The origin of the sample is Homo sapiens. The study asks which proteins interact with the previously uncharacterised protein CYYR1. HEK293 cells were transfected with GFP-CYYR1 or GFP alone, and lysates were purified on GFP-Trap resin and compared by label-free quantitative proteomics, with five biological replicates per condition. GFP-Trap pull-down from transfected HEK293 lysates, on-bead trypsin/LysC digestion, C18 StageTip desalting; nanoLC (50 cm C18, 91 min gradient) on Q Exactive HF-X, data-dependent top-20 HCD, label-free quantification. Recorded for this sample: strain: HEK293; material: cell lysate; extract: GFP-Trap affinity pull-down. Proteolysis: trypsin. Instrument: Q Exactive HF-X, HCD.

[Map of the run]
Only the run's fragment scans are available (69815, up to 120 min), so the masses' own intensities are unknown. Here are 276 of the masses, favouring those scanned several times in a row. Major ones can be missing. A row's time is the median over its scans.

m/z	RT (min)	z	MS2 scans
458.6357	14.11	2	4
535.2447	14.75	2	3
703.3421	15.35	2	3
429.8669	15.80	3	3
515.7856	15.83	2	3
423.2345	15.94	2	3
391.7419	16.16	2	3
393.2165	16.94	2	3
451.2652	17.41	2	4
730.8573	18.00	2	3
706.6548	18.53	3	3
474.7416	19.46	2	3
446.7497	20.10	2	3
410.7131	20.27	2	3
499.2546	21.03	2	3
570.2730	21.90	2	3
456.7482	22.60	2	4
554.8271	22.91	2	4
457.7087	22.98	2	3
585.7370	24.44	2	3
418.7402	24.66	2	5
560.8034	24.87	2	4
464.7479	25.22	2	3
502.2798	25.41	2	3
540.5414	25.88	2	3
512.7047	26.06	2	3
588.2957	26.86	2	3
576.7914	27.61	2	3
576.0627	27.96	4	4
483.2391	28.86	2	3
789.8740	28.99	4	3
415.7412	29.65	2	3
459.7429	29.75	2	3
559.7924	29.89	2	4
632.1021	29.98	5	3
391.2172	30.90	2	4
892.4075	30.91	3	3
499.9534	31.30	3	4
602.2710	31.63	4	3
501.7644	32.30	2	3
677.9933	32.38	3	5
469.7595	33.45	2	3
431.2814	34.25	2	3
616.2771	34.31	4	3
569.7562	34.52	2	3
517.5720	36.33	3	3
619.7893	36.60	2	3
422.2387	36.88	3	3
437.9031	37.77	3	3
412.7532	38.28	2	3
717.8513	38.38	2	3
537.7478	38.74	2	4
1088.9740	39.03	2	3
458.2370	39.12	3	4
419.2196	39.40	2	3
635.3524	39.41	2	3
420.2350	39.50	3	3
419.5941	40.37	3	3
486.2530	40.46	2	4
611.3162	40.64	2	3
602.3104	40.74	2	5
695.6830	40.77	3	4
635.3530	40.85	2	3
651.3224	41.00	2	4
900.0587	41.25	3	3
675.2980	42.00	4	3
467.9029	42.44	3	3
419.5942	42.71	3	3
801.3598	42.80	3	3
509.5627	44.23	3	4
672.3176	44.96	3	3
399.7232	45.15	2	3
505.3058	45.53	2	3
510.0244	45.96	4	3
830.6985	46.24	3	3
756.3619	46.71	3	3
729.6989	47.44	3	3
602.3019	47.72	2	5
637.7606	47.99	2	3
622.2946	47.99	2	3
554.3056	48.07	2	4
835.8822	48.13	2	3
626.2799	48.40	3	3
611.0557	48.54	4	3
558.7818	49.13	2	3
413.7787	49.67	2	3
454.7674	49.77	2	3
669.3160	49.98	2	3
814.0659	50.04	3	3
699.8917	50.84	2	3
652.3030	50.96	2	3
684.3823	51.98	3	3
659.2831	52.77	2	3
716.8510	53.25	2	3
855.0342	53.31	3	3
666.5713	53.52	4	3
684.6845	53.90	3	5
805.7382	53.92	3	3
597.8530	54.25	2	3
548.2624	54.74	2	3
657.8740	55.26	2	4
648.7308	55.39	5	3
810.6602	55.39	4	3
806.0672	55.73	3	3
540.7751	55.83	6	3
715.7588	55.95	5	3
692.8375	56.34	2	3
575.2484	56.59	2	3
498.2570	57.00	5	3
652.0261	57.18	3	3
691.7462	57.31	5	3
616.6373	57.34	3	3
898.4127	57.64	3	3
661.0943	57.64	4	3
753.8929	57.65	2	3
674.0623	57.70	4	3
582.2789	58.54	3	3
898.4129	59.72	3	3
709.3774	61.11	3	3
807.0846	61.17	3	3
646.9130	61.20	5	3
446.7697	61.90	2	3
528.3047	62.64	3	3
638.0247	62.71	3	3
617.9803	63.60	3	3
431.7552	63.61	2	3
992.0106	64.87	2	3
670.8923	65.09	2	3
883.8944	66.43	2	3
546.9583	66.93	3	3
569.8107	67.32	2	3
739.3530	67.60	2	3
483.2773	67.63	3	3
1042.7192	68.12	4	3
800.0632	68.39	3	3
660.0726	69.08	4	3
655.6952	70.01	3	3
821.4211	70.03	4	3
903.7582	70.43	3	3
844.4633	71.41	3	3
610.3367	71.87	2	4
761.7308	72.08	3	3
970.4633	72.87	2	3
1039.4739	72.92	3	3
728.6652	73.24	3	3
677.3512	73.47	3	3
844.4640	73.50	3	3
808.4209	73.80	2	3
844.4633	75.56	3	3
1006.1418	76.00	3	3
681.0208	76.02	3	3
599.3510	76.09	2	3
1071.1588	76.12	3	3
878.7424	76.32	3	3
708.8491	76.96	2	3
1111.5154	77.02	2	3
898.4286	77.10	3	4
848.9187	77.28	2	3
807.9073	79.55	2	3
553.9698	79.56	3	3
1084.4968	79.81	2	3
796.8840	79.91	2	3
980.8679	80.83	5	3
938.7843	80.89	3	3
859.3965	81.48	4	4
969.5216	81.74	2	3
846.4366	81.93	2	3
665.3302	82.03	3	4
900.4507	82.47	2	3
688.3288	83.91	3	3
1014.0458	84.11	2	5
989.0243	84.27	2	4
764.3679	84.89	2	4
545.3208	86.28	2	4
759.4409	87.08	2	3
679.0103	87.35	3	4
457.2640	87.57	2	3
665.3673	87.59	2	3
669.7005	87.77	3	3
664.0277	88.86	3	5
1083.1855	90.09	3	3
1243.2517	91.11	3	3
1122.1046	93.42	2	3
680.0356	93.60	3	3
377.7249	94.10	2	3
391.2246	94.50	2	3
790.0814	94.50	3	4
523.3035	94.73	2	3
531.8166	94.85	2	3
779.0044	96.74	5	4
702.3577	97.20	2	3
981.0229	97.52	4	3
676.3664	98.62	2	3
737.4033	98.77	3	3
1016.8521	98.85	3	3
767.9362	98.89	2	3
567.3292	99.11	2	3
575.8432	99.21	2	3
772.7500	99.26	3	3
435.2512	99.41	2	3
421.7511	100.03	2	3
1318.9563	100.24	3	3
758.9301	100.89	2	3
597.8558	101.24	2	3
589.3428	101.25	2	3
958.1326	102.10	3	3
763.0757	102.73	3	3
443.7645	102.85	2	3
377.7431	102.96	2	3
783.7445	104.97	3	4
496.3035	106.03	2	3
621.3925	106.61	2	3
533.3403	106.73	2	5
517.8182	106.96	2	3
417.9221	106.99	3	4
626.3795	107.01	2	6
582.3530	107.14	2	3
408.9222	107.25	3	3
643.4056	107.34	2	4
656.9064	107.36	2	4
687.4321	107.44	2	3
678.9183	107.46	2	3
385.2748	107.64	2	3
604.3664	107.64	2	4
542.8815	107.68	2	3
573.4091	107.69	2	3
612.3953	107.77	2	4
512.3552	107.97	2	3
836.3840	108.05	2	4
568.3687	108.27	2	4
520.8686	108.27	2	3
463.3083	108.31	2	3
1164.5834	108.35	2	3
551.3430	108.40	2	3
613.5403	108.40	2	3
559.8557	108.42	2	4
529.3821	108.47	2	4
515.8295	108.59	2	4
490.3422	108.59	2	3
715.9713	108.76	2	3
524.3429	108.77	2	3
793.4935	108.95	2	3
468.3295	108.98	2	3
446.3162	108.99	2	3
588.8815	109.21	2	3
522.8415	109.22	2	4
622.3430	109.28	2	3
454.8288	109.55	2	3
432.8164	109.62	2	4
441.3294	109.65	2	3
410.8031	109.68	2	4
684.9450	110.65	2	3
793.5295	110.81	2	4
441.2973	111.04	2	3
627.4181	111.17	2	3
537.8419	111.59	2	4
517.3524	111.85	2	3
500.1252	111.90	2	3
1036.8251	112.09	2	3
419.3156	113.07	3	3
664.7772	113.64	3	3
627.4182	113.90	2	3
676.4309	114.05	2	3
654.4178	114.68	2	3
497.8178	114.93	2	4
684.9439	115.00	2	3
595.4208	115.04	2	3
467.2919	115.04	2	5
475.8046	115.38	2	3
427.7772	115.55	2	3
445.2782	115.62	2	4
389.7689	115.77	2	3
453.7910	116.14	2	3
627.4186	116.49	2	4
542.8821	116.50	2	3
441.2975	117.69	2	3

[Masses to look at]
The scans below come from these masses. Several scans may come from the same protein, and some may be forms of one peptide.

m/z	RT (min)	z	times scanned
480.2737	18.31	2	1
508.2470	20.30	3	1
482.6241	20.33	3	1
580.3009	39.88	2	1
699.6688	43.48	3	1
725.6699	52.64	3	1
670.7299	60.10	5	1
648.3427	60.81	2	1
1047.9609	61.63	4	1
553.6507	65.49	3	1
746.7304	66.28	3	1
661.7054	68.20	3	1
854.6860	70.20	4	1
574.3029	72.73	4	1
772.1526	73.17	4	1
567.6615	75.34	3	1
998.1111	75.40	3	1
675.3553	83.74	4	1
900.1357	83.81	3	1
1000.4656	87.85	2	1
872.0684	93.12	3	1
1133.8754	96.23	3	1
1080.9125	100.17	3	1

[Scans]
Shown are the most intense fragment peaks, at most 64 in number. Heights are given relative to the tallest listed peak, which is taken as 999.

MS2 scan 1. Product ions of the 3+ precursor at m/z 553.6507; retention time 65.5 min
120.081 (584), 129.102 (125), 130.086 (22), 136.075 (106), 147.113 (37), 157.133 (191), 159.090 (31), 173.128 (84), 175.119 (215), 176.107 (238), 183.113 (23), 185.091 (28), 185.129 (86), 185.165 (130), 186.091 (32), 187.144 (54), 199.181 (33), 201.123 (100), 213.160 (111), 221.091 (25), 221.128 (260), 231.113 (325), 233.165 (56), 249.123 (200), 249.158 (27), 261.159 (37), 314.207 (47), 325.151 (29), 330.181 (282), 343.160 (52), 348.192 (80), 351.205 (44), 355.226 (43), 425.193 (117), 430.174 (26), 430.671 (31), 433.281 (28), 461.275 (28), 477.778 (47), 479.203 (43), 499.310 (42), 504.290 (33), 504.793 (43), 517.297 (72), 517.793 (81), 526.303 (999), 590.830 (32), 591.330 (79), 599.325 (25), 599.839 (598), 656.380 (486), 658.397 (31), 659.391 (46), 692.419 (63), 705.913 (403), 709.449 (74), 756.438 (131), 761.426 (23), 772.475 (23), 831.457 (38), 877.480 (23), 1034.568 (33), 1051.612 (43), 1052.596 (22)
Peptide: FTVLFPSGTPLPARR
Confidence: very high, 99%
From: Heat shock 70 kDa protein 14 (HSPA14, Q0VDF9)
Interpreted peaks: 526.303 y10++, 599.839 y11++, 120.081 F immonium, 656.380 y12++, 705.913 y13++, 231.113 b2-H2O, 330.181 b3-H2O, 221.128 a2, 175.119 y1, 249.123 b2, 756.438 y14++, 185.165 internal VL-CO, 213.160 internal VL, 201.123 internal TV, 173.128 internal TV-CO, 517.793 y10-NH3++, 348.192 b3, 591.330 y11-NH3++, 709.449 y6, 517.297 y10-H2O++, 692.419 y6-NH3, 233.165 internal LF-CO, 343.160 internal PSGT, 477.778 y9++, 314.207 internal TVL, 355.226 y6++, 499.310 y4, 261.159 internal LF, 1034.568 y10-NH3, 590.830 y11-H2O++, 185.091 internal PS, 461.275 b4, 433.281 a4, 183.113 internal TV-H2O

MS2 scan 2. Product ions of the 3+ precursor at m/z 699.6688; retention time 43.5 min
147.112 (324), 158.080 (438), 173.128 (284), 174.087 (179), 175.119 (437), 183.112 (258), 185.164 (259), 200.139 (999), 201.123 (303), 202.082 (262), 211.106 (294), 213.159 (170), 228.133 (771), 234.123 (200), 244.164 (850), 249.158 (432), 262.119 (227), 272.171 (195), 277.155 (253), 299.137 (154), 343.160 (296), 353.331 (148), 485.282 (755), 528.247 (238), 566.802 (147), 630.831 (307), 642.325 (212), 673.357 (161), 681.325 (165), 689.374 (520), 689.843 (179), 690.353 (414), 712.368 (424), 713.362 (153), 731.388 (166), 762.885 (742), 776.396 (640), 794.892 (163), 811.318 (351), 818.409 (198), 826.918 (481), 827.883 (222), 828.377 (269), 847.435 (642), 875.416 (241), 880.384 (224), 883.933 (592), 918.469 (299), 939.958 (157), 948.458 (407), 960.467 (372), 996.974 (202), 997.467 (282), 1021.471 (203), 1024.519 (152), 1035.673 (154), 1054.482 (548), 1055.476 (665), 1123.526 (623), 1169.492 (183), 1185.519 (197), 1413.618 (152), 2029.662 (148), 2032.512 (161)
Peptide: NSENQTYQALDSLNTSRR
Confidence: high, 90%
From: DNA repair and recombination protein RAD54-like (RAD54L, Q92698)
Interpreted peaks: 762.885 y13++, 883.933 y15++, 826.918 y14++, 175.119 y1, 712.368 y12++, 948.458 y16++, 630.831 y11++, 202.082 b2, 875.416 y15-NH3++, 818.409 y14-NH3++, 174.087 a2, 939.958 y16-NH3++, 566.802 y10++

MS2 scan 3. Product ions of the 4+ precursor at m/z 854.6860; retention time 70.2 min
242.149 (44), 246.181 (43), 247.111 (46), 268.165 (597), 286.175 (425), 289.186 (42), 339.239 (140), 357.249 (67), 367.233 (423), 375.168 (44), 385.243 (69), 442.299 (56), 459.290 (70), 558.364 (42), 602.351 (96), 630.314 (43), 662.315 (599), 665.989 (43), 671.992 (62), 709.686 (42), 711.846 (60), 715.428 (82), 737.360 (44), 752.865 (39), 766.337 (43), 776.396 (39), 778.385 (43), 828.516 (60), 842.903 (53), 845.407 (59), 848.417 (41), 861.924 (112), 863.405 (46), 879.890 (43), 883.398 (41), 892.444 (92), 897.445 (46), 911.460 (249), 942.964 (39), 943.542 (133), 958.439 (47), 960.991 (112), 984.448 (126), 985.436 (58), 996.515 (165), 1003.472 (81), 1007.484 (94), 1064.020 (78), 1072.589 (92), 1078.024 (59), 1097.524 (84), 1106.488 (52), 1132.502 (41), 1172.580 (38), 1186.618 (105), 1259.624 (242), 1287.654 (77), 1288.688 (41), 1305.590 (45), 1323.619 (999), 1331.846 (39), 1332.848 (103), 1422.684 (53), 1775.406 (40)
Peptide: DGRAGVVANDAGDRVTPAVVAYSENEEIVGLAAK isolated at M+2
Confidence: high, 90%
From: Heat shock 70 kDa protein 14 (HSPA14, Q0VDF9)
Interpreted peaks: 911.460 b19++, 1259.624 y12, 996.515 b21++, 861.924 b18++, 960.991 b20++, 1287.654 y25++, 459.290 y5, 385.243 y4-NH3, 711.846 y13++, 1078.024 b22++, 1422.684 y13, 630.314 y12++, 558.364 y6, 289.186 y3

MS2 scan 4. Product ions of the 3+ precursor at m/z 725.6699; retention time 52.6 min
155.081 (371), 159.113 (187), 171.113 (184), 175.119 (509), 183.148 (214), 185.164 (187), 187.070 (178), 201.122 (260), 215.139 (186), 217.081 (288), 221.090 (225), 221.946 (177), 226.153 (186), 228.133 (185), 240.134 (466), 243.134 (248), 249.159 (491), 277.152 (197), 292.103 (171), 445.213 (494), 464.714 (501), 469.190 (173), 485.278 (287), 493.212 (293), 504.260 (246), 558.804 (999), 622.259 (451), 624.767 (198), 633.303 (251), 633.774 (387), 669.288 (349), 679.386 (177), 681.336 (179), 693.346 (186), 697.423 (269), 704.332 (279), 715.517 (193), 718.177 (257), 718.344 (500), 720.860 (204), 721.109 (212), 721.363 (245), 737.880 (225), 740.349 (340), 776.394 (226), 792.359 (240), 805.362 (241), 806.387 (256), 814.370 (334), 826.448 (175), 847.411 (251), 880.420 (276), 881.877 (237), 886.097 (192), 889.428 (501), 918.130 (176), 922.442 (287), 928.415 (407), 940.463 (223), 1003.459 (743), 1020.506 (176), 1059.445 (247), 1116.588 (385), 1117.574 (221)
Peptide: TAIHTAAM[+15.9949]DMLGGPGIESQCR
Confidence: high, 90%
From: Hydroxysteroid dehydrogenase-like protein 2 (HSDL2, Q6YN16)
Interpreted peaks: 1003.459 y10, 175.119 y1, 464.714 b9++, 889.428 y8, 445.213 y8++, 622.259 y5, 928.415 b9, 155.081 b2-H2O, 493.212 y4, 704.332 precursor-CH4SO+++, 1059.445 b10, 792.359 y7, 228.133 internal LGG

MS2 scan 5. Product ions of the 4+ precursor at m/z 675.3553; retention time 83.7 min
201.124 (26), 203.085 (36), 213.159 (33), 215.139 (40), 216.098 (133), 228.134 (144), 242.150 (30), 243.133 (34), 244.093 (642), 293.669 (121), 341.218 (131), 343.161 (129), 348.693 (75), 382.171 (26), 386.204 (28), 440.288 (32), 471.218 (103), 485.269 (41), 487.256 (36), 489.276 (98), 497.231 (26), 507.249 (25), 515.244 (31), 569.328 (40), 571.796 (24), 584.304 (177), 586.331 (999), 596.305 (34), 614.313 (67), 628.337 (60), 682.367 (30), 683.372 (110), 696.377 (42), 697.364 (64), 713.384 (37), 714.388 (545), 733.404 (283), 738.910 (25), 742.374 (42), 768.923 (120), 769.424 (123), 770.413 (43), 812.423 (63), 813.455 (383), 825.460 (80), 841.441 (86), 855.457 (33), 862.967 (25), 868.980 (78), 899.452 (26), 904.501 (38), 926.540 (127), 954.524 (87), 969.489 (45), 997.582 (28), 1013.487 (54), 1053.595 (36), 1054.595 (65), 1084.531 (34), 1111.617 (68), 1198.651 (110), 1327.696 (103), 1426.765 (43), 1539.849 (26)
Peptide: ELYVAADEASIAPILAEAQAHFGRR
Confidence: high, 90%
From: FAD synthase (FLAD1, Q8NFF5)
Interpreted peaks: 733.404 y13++, 769.424 y14++ isotope, 768.923 y14++, 489.276 y13+++, 825.460 y15++, 868.980 y16++, 628.337 y11++, 215.139 a2, 904.501 y17++, 487.256 b4-H2O, 243.133 b2, 571.796 y10++

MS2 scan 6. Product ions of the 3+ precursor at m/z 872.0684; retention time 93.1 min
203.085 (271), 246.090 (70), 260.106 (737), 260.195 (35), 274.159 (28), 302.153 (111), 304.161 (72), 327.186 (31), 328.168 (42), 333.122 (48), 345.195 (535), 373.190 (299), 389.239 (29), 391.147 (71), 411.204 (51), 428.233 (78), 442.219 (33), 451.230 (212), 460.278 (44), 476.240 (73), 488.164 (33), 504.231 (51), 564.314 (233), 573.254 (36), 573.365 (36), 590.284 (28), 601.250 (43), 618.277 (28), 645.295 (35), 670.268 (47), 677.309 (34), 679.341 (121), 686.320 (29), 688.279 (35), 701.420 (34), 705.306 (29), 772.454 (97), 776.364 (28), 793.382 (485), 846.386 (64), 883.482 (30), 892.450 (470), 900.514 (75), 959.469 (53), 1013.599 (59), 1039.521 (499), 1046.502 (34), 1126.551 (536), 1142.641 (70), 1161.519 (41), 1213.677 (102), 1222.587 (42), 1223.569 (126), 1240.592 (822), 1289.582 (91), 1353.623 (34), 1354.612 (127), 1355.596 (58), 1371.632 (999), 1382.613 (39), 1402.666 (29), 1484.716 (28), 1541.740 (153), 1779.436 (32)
Peptide: IYDSPCLPEAEAM[+15.9949]FAINADGVGDAK isolated at M+1
Confidence: low, 40%
Lower-ranked matches: APARPAPDAPEDTGDSDEWVFDKK (very low, 10%)
More than one sequence is compatible with the scan.
From: DNA repair protein RAD51 homolog 1 (RAD51, Q06609), if the peptide is right
Interpreted peaks for the leading candidate: 1289.582 b12, 846.386 y9, 959.469 y10

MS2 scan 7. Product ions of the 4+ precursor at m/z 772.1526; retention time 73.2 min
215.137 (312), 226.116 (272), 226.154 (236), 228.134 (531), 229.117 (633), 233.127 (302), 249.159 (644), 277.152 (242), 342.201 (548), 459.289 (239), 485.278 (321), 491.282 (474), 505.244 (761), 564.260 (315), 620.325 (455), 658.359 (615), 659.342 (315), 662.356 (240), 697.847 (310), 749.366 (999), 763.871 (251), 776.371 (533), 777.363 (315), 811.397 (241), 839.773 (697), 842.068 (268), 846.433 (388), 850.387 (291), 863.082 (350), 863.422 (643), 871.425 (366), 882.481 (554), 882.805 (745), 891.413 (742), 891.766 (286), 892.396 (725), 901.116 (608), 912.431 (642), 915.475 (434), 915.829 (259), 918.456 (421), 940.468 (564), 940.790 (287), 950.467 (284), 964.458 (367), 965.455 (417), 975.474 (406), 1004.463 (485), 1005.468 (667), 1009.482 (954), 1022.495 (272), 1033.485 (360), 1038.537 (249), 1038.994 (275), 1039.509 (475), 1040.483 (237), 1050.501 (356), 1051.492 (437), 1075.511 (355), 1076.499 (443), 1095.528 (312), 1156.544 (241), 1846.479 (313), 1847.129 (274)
Peptide: AGVVANDAGDRVTPAVVAYSENEEIVGLAAK
Confidence: low, 60%
From: Heat shock 70 kDa protein 14 (HSPA14, Q0VDF9), if the peptide is right
Interpreted peaks: 1009.482 b11-NH3, 505.244 b11-NH3++, 228.134 b3, 846.433 y16++, 697.847 b15++, 459.289 y5

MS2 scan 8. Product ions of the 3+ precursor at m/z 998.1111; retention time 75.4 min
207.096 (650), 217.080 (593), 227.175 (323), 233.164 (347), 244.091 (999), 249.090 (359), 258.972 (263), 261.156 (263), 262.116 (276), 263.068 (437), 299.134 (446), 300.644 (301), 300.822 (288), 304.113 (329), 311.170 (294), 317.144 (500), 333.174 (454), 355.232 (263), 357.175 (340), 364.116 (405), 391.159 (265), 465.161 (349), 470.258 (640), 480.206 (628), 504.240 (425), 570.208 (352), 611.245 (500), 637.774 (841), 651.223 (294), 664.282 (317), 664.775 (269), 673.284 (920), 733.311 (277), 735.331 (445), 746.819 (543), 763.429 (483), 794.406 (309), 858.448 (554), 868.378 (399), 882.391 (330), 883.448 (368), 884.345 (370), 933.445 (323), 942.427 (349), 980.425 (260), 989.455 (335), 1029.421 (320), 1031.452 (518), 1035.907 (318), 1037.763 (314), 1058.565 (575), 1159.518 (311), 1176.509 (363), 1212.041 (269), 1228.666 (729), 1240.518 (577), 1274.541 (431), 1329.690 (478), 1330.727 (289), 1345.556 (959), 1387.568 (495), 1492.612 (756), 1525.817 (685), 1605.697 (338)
Peptide: STQYMKEYQDAFLFNELKGETM[+15.9949]DTS
Confidence: very high, 99%
From: RuvB-like 2 (RUVBL2, Q9Y230)
Interpreted peaks: 244.091 internal QD, 1345.556 b11, 673.284 b11++, 637.774 b10++, 1492.612 b12, 207.096 y2, 480.206 b4, 217.080 internal DT, 1240.518 y11, 746.819 b12++, 1031.452 b8, 611.245 b5, 317.144 b3, 1387.568 y12, 299.134 b3-H2O, 263.068 internal M[+15.9949]D, 1274.541 b10, 504.240 internal LFNE, 364.116 internal TM[+15.9949]D, 868.378 b7, 884.345 y8, 249.090 internal TM[+15.9949], 570.208 y5, 465.161 internal TM[+15.9949]DT, 233.164 internal FL-CO, 357.175 internal NEL, 1605.697 b13, 989.455 b16-H2O++, 304.113 y3-H2O, 933.445 y9-CH4SO, 664.282 b11-H2O++, 1159.518 b9, 262.116 internal FN, 664.775 b11-NH3++, 1212.041 b20++, 391.159 internal FNE, 261.156 internal FL, 980.425 y9-NH3

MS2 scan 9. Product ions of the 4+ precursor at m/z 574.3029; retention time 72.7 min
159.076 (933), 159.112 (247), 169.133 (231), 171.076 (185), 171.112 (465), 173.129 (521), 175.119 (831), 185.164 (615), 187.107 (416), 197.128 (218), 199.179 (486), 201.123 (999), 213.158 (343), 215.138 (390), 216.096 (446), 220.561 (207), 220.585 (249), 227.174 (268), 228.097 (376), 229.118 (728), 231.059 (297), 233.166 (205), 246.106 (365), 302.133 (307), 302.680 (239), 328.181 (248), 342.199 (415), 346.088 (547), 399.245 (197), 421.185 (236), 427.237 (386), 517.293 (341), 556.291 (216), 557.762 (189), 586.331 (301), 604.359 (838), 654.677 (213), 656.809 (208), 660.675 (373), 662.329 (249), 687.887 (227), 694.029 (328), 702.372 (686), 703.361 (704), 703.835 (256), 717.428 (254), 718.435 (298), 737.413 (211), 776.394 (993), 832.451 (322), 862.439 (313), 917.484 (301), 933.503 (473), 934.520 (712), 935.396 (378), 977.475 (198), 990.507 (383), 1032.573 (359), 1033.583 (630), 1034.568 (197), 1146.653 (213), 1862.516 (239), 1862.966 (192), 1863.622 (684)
Peptide: SGAVEETFRIVKDSLSDDVVK
Confidence: high, 90%
From: Hydroxysteroid dehydrogenase-like protein 2 (HSDL2, Q6YN16)
Interpreted peaks: 173.129 y3++, 216.096 b3, 990.507 y17++, 660.675 y17+++, 862.439 y8, 917.484 y16-NH3++, 662.329 y6, 737.413 y13++, 977.475 b9

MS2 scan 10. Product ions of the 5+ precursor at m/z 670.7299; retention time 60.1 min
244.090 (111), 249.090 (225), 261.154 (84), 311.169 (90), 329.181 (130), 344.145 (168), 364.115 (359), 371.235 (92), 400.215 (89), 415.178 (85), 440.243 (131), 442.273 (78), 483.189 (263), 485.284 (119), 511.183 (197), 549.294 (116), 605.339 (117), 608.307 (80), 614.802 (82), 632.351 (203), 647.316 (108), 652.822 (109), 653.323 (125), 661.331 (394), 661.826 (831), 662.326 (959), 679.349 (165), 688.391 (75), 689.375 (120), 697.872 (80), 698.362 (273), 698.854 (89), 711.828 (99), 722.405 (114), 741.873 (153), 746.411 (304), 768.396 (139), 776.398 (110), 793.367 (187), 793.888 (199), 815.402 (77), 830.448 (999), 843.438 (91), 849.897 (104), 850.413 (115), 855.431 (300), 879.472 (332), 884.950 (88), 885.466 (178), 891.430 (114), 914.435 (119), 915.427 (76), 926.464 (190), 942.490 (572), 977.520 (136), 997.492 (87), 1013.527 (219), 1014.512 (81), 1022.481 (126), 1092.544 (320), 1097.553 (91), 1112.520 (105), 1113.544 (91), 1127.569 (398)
Peptide: QHTLQAPGSISSVCLELYESDGKNSAKEETK
Confidence: high, 90%
From: Heat shock 70 kDa protein 14 (HSPA14, Q0VDF9)
Interpreted peaks: 662.326 b6-NH3, 661.331 b6-H2O, 793.367 y14++, 679.349 b6, 1022.481 y18++, 914.435 y16++, 776.398 b7, 647.316 y12++, 849.897 y15++, 711.828 y13++, 608.307 b5, 815.402 b23+++
Another precursor seems to contribute: LTNAGYDYLALK, 2+, precursor 671.36. Ions: 329.181 b3, 400.215 b4, 722.405 y6, 885.466 y7, 942.490 y8, 1013.527 y9, 1127.569 y10

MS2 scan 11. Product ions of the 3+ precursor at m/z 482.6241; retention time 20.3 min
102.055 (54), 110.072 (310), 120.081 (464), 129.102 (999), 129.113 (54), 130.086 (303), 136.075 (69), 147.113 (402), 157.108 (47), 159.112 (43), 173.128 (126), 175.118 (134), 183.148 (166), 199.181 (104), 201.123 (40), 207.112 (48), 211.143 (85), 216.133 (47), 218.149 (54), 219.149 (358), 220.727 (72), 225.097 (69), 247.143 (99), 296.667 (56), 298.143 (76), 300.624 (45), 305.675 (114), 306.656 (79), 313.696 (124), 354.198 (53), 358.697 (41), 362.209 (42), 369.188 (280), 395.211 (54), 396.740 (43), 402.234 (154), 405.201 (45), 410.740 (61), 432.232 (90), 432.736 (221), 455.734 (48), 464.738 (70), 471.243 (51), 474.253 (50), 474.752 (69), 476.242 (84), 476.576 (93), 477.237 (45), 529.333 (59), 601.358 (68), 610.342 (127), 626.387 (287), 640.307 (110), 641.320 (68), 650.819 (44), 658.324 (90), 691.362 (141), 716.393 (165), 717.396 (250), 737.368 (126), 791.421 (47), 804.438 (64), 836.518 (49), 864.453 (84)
Peptide: RTHSKPLPPLTAK
Confidence: very high, 99%
From: Inner nuclear membrane protein Man1 (LEMD3, Q9Y2U8)
Interpreted peaks: 129.102 y1-H2O, 147.113 y1, 110.072 H immonium, 130.086 y1-NH3, 626.387 y6, 402.234 b7-NH3++, 610.342 b5, 313.696 y6++, 305.675 b5++, 410.740 b7++, 529.333 y5, 296.667 b5-H2O++, 395.211 b3, 218.149 y2, 129.113 a1, 354.198 b6++, 836.518 y8, 201.123 y2-NH3

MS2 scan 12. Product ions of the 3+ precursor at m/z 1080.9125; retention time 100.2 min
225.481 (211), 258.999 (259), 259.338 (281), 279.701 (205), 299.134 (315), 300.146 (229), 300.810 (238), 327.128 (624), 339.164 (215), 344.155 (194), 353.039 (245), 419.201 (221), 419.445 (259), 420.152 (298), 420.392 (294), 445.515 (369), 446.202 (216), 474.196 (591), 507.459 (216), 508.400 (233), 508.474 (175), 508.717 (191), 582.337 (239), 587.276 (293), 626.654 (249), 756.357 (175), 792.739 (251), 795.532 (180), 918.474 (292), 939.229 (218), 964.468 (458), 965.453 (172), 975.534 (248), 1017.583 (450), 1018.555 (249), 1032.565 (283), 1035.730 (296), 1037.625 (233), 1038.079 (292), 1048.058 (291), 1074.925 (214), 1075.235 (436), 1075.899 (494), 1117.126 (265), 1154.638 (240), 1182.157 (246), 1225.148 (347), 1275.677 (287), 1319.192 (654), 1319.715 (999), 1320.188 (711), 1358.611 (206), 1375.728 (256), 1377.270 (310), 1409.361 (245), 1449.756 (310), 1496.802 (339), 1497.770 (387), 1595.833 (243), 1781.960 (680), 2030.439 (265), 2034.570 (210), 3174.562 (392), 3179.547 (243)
Peptide: QSGAFLSTSEGLILQLVGDAVHPQFKEIQK
Confidence: high, 90%
From: Isochorismatase domain-containing protein 2 (ISOC2, Q96AB3)
Interpreted peaks: 1319.192 y24++, 327.128 b4-NH3, 474.196 b5-NH3, 1017.583 y8, 1075.235 precursor-NH3+++, 1225.148 b24++, 1496.802 y13, 587.276 b6-NH3, 1275.677 y23++, 1117.126 y20++, 1375.728 y25++, 975.534 y17++, 1595.833 y14, 1154.638 y9, 1074.925 precursor-H2O+++, 344.155 b4

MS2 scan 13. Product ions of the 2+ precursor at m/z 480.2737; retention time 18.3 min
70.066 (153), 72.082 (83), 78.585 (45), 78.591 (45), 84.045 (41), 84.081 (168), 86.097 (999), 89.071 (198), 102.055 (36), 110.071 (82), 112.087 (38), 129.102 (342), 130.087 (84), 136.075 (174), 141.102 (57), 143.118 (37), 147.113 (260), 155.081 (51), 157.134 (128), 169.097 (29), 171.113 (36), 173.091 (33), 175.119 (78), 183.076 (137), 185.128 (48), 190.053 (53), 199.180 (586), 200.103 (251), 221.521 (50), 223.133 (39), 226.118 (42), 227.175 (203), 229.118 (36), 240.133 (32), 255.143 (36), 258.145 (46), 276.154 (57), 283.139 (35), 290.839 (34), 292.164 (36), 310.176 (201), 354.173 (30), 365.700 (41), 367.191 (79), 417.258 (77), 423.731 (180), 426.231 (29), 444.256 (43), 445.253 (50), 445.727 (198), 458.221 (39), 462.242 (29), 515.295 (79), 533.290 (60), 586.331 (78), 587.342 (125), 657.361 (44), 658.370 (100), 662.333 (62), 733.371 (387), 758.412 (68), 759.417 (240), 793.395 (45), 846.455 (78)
Peptide: LLAEKEEK
Confidence: very high, 99%
From: Spindle assembly abnormal protein 6 homolog (SASS6, Q6UVJ0)
Interpreted peaks: 86.097 L/I immonium, 199.180 a2, 733.371 y6, 129.102 y1-H2O, 147.113 y1, 227.175 b2, 423.731 y7++, 84.081 K-NH3 immonium, 157.134 internal LA-CO, 130.087 y1-NH3, 367.191 y6++, 846.455 y7, 662.333 y5, 533.290 y4, 276.154 y2, 185.128 internal LA, 258.145 y2-H2O, 84.045 E-H2O immonium, 458.221 internal AEKE, 102.055 E immonium

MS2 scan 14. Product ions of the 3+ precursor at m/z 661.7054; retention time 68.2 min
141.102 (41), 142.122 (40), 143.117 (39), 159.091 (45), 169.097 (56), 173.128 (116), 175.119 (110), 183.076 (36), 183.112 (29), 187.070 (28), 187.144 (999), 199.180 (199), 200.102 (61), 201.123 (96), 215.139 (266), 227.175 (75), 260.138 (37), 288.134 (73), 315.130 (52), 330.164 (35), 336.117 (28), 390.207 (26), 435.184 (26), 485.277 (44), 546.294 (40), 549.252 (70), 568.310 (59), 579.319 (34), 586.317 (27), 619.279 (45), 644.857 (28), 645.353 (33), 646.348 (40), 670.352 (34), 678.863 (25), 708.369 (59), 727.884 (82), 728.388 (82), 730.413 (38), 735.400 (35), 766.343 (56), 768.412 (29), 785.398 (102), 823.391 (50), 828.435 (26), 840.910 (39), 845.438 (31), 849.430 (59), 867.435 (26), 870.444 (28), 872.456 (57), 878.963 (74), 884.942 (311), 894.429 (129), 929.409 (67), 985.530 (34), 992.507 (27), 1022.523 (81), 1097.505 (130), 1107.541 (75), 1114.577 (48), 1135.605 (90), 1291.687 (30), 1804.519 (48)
Peptide: LITWLNKELNENQLVR
Confidence: very high, 99%
From: Spindle assembly abnormal protein 6 homolog (SASS6, Q6UVJ0)
Interpreted peaks: 199.180 a2, 175.119 y1, 227.175 b2, 878.963 y14++, 872.456 y7, 1114.577 y9, 159.091 W immonium, 735.400 y12++, 985.530 y8, 670.352 y11-NH3++, 870.444 y14-NH3++, 828.435 y13++, 678.863 y11++
Another precursor seems to contribute: TLDFDALSVGQR, 2+, precursor 661.34. Ions: 215.139 b2, 330.164 b3, 546.294 y5, 730.413 y7, 845.438 y8, 992.507 y9, 1107.541 y10

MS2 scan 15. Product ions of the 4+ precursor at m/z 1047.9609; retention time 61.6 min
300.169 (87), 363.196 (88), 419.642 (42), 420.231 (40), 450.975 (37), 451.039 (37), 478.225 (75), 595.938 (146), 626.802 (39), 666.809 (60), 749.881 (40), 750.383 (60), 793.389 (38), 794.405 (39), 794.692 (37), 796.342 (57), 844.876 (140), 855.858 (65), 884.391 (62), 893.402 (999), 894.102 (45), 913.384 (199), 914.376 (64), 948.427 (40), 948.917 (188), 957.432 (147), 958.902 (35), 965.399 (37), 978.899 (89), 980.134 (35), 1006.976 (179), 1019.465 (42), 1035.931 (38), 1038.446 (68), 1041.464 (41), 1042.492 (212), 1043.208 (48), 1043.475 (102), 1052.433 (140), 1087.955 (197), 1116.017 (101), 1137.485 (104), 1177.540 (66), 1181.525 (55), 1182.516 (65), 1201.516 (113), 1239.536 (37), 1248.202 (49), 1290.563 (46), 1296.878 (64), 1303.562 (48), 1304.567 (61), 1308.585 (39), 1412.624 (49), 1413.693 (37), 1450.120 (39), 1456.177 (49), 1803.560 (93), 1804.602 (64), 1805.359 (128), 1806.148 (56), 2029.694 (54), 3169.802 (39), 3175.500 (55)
Peptide: unidentified

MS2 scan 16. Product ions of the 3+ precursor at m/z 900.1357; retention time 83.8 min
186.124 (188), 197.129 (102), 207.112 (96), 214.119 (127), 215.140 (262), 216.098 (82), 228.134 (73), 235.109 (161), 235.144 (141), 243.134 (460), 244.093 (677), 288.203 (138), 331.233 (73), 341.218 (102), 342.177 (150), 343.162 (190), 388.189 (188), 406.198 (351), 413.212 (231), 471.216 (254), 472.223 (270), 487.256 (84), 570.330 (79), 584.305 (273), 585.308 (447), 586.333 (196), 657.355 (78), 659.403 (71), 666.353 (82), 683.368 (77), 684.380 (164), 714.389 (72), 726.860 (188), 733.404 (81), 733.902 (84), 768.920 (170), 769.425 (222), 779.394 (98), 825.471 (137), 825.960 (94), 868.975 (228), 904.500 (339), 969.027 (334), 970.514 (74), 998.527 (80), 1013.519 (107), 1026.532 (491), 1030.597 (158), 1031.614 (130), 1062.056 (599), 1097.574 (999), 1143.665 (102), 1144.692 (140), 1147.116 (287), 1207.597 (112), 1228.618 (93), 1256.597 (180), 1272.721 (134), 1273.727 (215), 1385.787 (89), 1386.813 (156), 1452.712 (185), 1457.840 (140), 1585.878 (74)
Same neutral mass as scan 5, in a different charge state and at about the same time. Shared peaks include that scan's b2, y13++, y14++, y15++, y16++ and y17++.
Peptide: ELYVAADEASIAPILAEAQAHFGRR
Confidence: high, 90%
From: FAD synthase (FLAD1, Q8NFF5)
Interpreted peaks: 1097.574 y21++, 1062.056 y20++, 1026.532 y19++, 243.134 b2, 406.198 b3, 904.500 y17++, 969.027 y18++, 1147.116 y22++, 215.140 a2, 868.975 y16++, 769.425 y14++ isotope, 388.189 b3-H2O, 768.920 y14++, 825.471 y15++, 1228.618 y23++, 733.902 y13++ isotope, 487.256 b4-H2O, 733.404 y13++

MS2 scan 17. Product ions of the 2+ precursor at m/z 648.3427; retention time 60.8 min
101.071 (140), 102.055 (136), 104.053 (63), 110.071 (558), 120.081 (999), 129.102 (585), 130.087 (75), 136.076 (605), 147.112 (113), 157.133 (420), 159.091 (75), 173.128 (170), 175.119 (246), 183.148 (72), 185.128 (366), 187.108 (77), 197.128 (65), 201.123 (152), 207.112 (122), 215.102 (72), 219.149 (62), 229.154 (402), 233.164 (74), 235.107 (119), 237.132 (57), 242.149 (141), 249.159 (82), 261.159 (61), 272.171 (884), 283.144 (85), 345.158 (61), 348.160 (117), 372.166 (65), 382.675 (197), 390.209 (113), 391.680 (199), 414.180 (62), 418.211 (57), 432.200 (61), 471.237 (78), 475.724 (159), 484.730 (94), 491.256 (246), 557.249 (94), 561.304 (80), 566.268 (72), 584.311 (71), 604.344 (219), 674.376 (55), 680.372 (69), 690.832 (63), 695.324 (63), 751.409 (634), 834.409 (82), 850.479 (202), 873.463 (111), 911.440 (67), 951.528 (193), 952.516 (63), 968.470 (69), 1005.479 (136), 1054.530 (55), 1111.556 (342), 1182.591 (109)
Peptide: LAGCTVFITGASR
Confidence: very high, 99%
From: Hydroxysteroid dehydrogenase-like protein 2 (HSDL2, Q6YN16)
Interpreted peaks: 120.081 F immonium, 751.409 y7, 157.133 a2, 185.128 b2, 1111.556 y11, 491.256 y5, 175.119 y1, 604.344 y6, 850.479 y8, 951.528 y9, 242.149 b3, 390.209 y4, 1182.591 y12, 345.158 b4, 1054.530 y10

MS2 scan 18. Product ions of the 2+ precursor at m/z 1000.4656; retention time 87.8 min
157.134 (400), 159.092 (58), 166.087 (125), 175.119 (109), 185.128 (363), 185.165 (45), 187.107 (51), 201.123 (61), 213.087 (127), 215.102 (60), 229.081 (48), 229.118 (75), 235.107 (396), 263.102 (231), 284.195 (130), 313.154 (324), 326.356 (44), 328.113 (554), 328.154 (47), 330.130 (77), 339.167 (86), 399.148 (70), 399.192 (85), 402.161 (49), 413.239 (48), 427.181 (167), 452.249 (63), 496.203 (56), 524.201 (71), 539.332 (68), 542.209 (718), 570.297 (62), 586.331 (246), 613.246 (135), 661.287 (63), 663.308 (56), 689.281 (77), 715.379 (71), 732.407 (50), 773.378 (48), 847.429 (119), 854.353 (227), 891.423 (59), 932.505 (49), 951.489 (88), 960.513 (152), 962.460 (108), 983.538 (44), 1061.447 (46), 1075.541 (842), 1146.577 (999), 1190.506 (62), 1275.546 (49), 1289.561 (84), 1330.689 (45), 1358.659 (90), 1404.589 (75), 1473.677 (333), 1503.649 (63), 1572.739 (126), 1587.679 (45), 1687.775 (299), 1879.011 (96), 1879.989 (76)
Peptide: AIVEYRDLDAPDDVDFF
Confidence: very high, 99%
From: Serrate RNA effector molecule homolog (SRRT, Q9BXP5)
Interpreted peaks: 1146.577 b10, 1075.541 b9, 542.209 internal PDDVD, 328.113 internal PDD, 157.134 a2, 235.107 internal DF-CO, 185.128 b2, 1473.677 b13, 313.154 y2, 1687.775 b15, 263.102 internal DF, 854.353 y7, 427.181 internal PDDV, 960.513 b8, 284.195 b3, 213.087 internal PD, 1572.739 b14, 166.087 y1, 847.429 b7, 1358.659 b12, 689.281 internal PDDVDF, 330.130 internal DDV, 229.118 internal VE, 715.379 b6-NH3, 399.148 internal DAPD, 201.123 internal VE-CO, 215.102 internal DV, 187.107 internal DV-CO, 732.407 b6, 413.239 b4, 1587.679 y13

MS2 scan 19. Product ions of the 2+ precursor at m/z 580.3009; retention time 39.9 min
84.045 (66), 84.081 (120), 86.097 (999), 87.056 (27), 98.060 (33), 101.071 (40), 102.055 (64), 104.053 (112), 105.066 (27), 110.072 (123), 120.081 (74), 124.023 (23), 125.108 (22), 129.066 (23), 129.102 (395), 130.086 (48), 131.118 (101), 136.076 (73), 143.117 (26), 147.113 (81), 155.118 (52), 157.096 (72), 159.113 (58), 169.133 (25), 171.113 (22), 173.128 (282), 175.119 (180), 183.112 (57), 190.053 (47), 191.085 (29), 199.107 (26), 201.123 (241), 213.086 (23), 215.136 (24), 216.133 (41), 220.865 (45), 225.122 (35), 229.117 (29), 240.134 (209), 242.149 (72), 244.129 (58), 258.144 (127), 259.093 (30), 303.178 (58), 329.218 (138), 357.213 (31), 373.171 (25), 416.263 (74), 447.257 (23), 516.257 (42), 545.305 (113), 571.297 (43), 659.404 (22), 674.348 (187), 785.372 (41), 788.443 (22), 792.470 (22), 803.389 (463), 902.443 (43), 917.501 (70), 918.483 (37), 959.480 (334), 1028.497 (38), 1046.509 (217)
Peptide: LSGVEEELQR
Confidence: very high, 99%
From: Spindle assembly abnormal protein 6 homolog (SASS6, Q6UVJ0)
Interpreted peaks: 86.097 L/I immonium, 803.389 y6, 129.102 internal GV-CO, 959.480 y8, 173.128 a2, 201.123 b2, 1046.509 y9, 240.134 b3-H2O, 674.348 y5, 175.119 y1, 329.218 a4, 258.144 b3, 545.305 y4, 416.263 y3, 242.149 internal LQ, 157.096 internal GV, 84.045 E-H2O immonium, 102.055 E immonium, 303.178 y2, 244.129 internal SGV, 183.112 b2-H2O, 571.297 precursor-H2O++, 785.372 y6-H2O, 101.071 Q immonium, 1028.497 y9-H2O, 357.213 b4, 259.093 internal EE, 229.117 internal VE, 373.171 internal SGVE

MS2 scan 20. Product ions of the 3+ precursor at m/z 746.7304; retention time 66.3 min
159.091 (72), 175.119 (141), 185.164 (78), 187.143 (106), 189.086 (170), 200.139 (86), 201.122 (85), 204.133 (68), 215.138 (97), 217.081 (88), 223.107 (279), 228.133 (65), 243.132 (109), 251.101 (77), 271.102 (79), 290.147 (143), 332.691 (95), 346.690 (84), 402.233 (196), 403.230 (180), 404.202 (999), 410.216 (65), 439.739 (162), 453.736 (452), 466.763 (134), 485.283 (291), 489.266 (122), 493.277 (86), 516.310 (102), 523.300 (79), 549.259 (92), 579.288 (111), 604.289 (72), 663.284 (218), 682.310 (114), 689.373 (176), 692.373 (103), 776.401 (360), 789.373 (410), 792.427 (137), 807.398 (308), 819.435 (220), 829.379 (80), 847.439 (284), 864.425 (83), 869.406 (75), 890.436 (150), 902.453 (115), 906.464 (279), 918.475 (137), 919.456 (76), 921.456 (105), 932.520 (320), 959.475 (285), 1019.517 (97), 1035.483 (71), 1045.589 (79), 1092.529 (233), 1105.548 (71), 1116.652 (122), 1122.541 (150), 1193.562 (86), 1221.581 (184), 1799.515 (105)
Peptide: LIHEPSAALLAYGIGQDSPTGK
Confidence: very high, 99%
From: Heat shock 70 kDa protein 14 (HSPA14, Q0VDF9)
Interpreted peaks: 789.373 y8, 932.520 b9, 959.475 y10, 819.435 b8, 402.233 y4, 1122.541 y11, 466.763 b9++, 1116.652 b11, 489.266 y5, 902.453 y9, 1193.562 y12, 493.277 b4, 523.300 b10++, 1045.589 b10, 604.289 y6, 204.133 y2, 228.133 internal GIG, 410.216 b8++

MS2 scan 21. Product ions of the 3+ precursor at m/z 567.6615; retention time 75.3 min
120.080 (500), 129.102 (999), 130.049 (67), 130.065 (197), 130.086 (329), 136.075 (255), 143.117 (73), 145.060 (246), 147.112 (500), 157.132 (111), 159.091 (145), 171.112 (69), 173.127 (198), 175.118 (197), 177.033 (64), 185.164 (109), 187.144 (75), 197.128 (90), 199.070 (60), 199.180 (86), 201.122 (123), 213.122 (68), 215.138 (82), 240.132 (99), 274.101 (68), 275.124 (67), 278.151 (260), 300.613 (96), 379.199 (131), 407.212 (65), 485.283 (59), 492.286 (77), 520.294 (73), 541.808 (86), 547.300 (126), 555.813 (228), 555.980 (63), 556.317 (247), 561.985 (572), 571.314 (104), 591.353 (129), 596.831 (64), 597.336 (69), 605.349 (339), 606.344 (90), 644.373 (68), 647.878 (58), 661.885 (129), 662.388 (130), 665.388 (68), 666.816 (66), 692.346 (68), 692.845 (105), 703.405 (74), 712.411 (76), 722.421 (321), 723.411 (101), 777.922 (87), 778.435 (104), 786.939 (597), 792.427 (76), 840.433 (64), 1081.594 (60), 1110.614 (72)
Peptide: KENGLRDILAVLTMK
Confidence: very high, 99%
From: Heat shock 70 kDa protein 14 (HSPA14, Q0VDF9)
Interpreted peaks: 129.102 y1-H2O, 786.939 y14++, 561.985 precursor-NH3+++, 147.112 y1, 605.349 b11++, 130.086 y1-NH3, 722.421 y13++, 278.151 y2, 556.317 b10++ isotope, 555.813 b10++, 379.199 y3, 662.388 y6, 661.885 b12++, 591.353 y5, 547.300 b10-NH3++, 778.435 y14-NH3++, 240.132 b2-H2O, 197.128 internal LT-H2O, 777.922 b14++, 215.138 internal LT, 492.286 y4, 712.411 b13++, 187.144 internal LT-CO, 703.405 b13-H2O++, 143.117 internal GL-CO, 520.294 b9++, 1110.614 b10, 171.112 internal GL, 597.336 b11-NH3++ isotope, 665.388 y12++, 644.373 y6-H2O, 407.212 b7++, 596.831 b11-NH3++

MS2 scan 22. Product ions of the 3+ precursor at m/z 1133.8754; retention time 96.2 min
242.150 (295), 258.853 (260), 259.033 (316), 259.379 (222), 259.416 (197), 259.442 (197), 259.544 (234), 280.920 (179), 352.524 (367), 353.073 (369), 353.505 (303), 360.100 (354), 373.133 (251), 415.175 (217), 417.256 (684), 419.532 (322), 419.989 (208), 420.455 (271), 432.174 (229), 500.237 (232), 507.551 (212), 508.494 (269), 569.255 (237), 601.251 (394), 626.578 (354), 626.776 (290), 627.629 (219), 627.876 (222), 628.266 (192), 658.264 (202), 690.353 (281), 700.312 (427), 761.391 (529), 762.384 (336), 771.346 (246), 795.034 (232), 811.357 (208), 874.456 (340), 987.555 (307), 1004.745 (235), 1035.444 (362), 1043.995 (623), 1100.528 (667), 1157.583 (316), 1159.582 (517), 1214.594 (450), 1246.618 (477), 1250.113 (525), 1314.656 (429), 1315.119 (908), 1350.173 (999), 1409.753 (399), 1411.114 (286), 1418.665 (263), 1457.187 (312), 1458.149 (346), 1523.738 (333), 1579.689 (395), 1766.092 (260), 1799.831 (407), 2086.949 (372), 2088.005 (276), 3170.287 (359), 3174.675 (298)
Peptide: GAIDEDVAEADIISTVEFNYSGDLLATGDKGGR isolated at M+1
Confidence: very high, 99%
From: Serine/threonine-protein phosphatase 2A 55 kDa regulatory subunit B delta isoform (PPP2R2D, Q66LE6)
Interpreted peaks: 1350.173 y26++, 417.256 y4, 1100.528 y21++, 1043.995 y20++, 761.391 y8, 1250.113 y24++, 1246.618 y13, 1214.594 y23++, 1314.656 y25++, 700.312 b7, 1799.831 y17, 601.251 b6, 360.100 internal DED, 762.384 y15++, 1523.738 y15, 1457.187 y28++, 987.555 y10, 242.150 b3, 690.353 y7, 771.346 b8

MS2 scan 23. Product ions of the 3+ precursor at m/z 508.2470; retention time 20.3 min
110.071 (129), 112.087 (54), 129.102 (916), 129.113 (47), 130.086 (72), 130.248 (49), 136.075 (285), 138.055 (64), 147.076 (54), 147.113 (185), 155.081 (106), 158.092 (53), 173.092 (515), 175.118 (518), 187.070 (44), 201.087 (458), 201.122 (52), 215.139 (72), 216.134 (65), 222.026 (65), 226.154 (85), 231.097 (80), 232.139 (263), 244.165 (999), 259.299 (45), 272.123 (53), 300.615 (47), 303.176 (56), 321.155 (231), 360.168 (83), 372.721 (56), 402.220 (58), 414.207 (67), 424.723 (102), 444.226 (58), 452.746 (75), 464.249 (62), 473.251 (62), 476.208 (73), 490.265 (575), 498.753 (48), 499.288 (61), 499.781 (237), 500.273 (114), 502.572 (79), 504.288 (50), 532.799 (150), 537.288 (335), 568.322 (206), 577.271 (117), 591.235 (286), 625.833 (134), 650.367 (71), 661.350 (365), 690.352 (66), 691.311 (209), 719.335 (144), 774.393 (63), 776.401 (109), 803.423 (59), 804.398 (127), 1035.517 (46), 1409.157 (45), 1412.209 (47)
Peptide: RAEGYNLKDEDGR
Confidence: very high, 99%
From: Serine/threonine-protein phosphatase 2A 55 kDa regulatory subunit B delta isoform (PPP2R2D, Q66LE6)
Interpreted peaks: 175.118 y1, 591.235 y5, 136.075 Y immonium, 232.139 y2, 691.311 b6, 719.335 y6, 804.398 b7, 577.271 b5, 776.401 a7, 360.168 y6++, 502.572 precursor-NH3+++, 476.208 y4, 414.207 b4, 112.087 R-NH3 immonium, 158.092 y1-NH3, 129.113 a1

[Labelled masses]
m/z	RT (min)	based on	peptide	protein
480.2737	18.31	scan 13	LLAEKEEK	SASS6
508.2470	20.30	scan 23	RAEGYNLKDEDGR	PPP2R2D
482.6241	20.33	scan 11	RTHSKPLPPLTAK	LEMD3
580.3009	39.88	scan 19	LSGVEEELQR	SASS6
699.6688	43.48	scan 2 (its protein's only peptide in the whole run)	NSENQTYQALDSLNTSRR	RAD54L (rests on one peptide)
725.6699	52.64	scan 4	TAIHTAAM[+15.9949]DMLGGPGIESQCR	HSDL2
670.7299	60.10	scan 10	QHTLQAPGSISSVCLELYESDGKNSAKEETK	HSPA14
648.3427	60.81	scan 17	LAGCTVFITGASR	HSDL2
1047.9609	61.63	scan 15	unknown	-
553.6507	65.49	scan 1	FTVLFPSGTPLPARR	HSPA14
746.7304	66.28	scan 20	LIHEPSAALLAYGIGQDSPTGK	HSPA14
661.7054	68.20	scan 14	LITWLNKELNENQLVR	SASS6
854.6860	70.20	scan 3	DGRAGVVANDAGDRVTPAVVAYSENEEIVGLAAK isolated at M+2	HSPA14
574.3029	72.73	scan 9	SGAVEETFRIVKDSLSDDVVK	HSDL2
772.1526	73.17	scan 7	AGVVANDAGDRVTPAVVAYSENEEIVGLAAK (uncertain)	HSPA14, if the peptide is right
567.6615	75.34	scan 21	KENGLRDILAVLTMK	HSPA14
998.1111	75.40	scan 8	STQYMKEYQDAFLFNELKGETM[+15.9949]DTS	RUVBL2
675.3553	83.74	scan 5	ELYVAADEASIAPILAEAQAHFGRR	FLAD1
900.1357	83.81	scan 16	ELYVAADEASIAPILAEAQAHFGRR	FLAD1
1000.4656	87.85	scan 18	AIVEYRDLDAPDDVDFF	SRRT
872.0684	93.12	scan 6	IYDSPCLPEAEAM[+15.9949]FAINADGVGDAK isolated at M+1 (only a guess)	RAD51, if the peptide is right
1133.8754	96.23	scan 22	GAIDEDVAEADIISTVEFNYSGDLLATGDKGGR isolated at M+1	PPP2R2D
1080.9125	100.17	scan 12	QSGAFLSTSEGLILQLVGDAVHPQFKEIQK	ISOC2

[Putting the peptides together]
- Scans 1, 3, 10, 20 and 21: 5 peptides of Heat shock 70 kDa protein 14 (HSPA14, Q0VDF9). These scans cover residues 20-53, 169-190, 412-457 and 469-483 of its 509 residues. Scan 7 may belong here too.
- Scans 4, 9 and 17: 3 peptides of Hydroxysteroid dehydrogenase-like protein 2 (HSDL2, Q6YN16). These scans cover residues 8-20, 199-219 and 307-327 of its 418 residues.
- Scans 13, 14 and 19: 3 peptides of Spindle assembly abnormal protein 6 homolog (SASS6, Q6UVJ0). These scans cover residues 282-291, 414-421 and 470-485 of its 657 residues.
- Scans 22 and 23: 2 peptides of Serine/threonine-protein phosphatase 2A 55 kDa regulatory subunit B delta isoform (PPP2R2D, Q66LE6). These scans cover residues 25-57 and 136-148 of its 453 residues.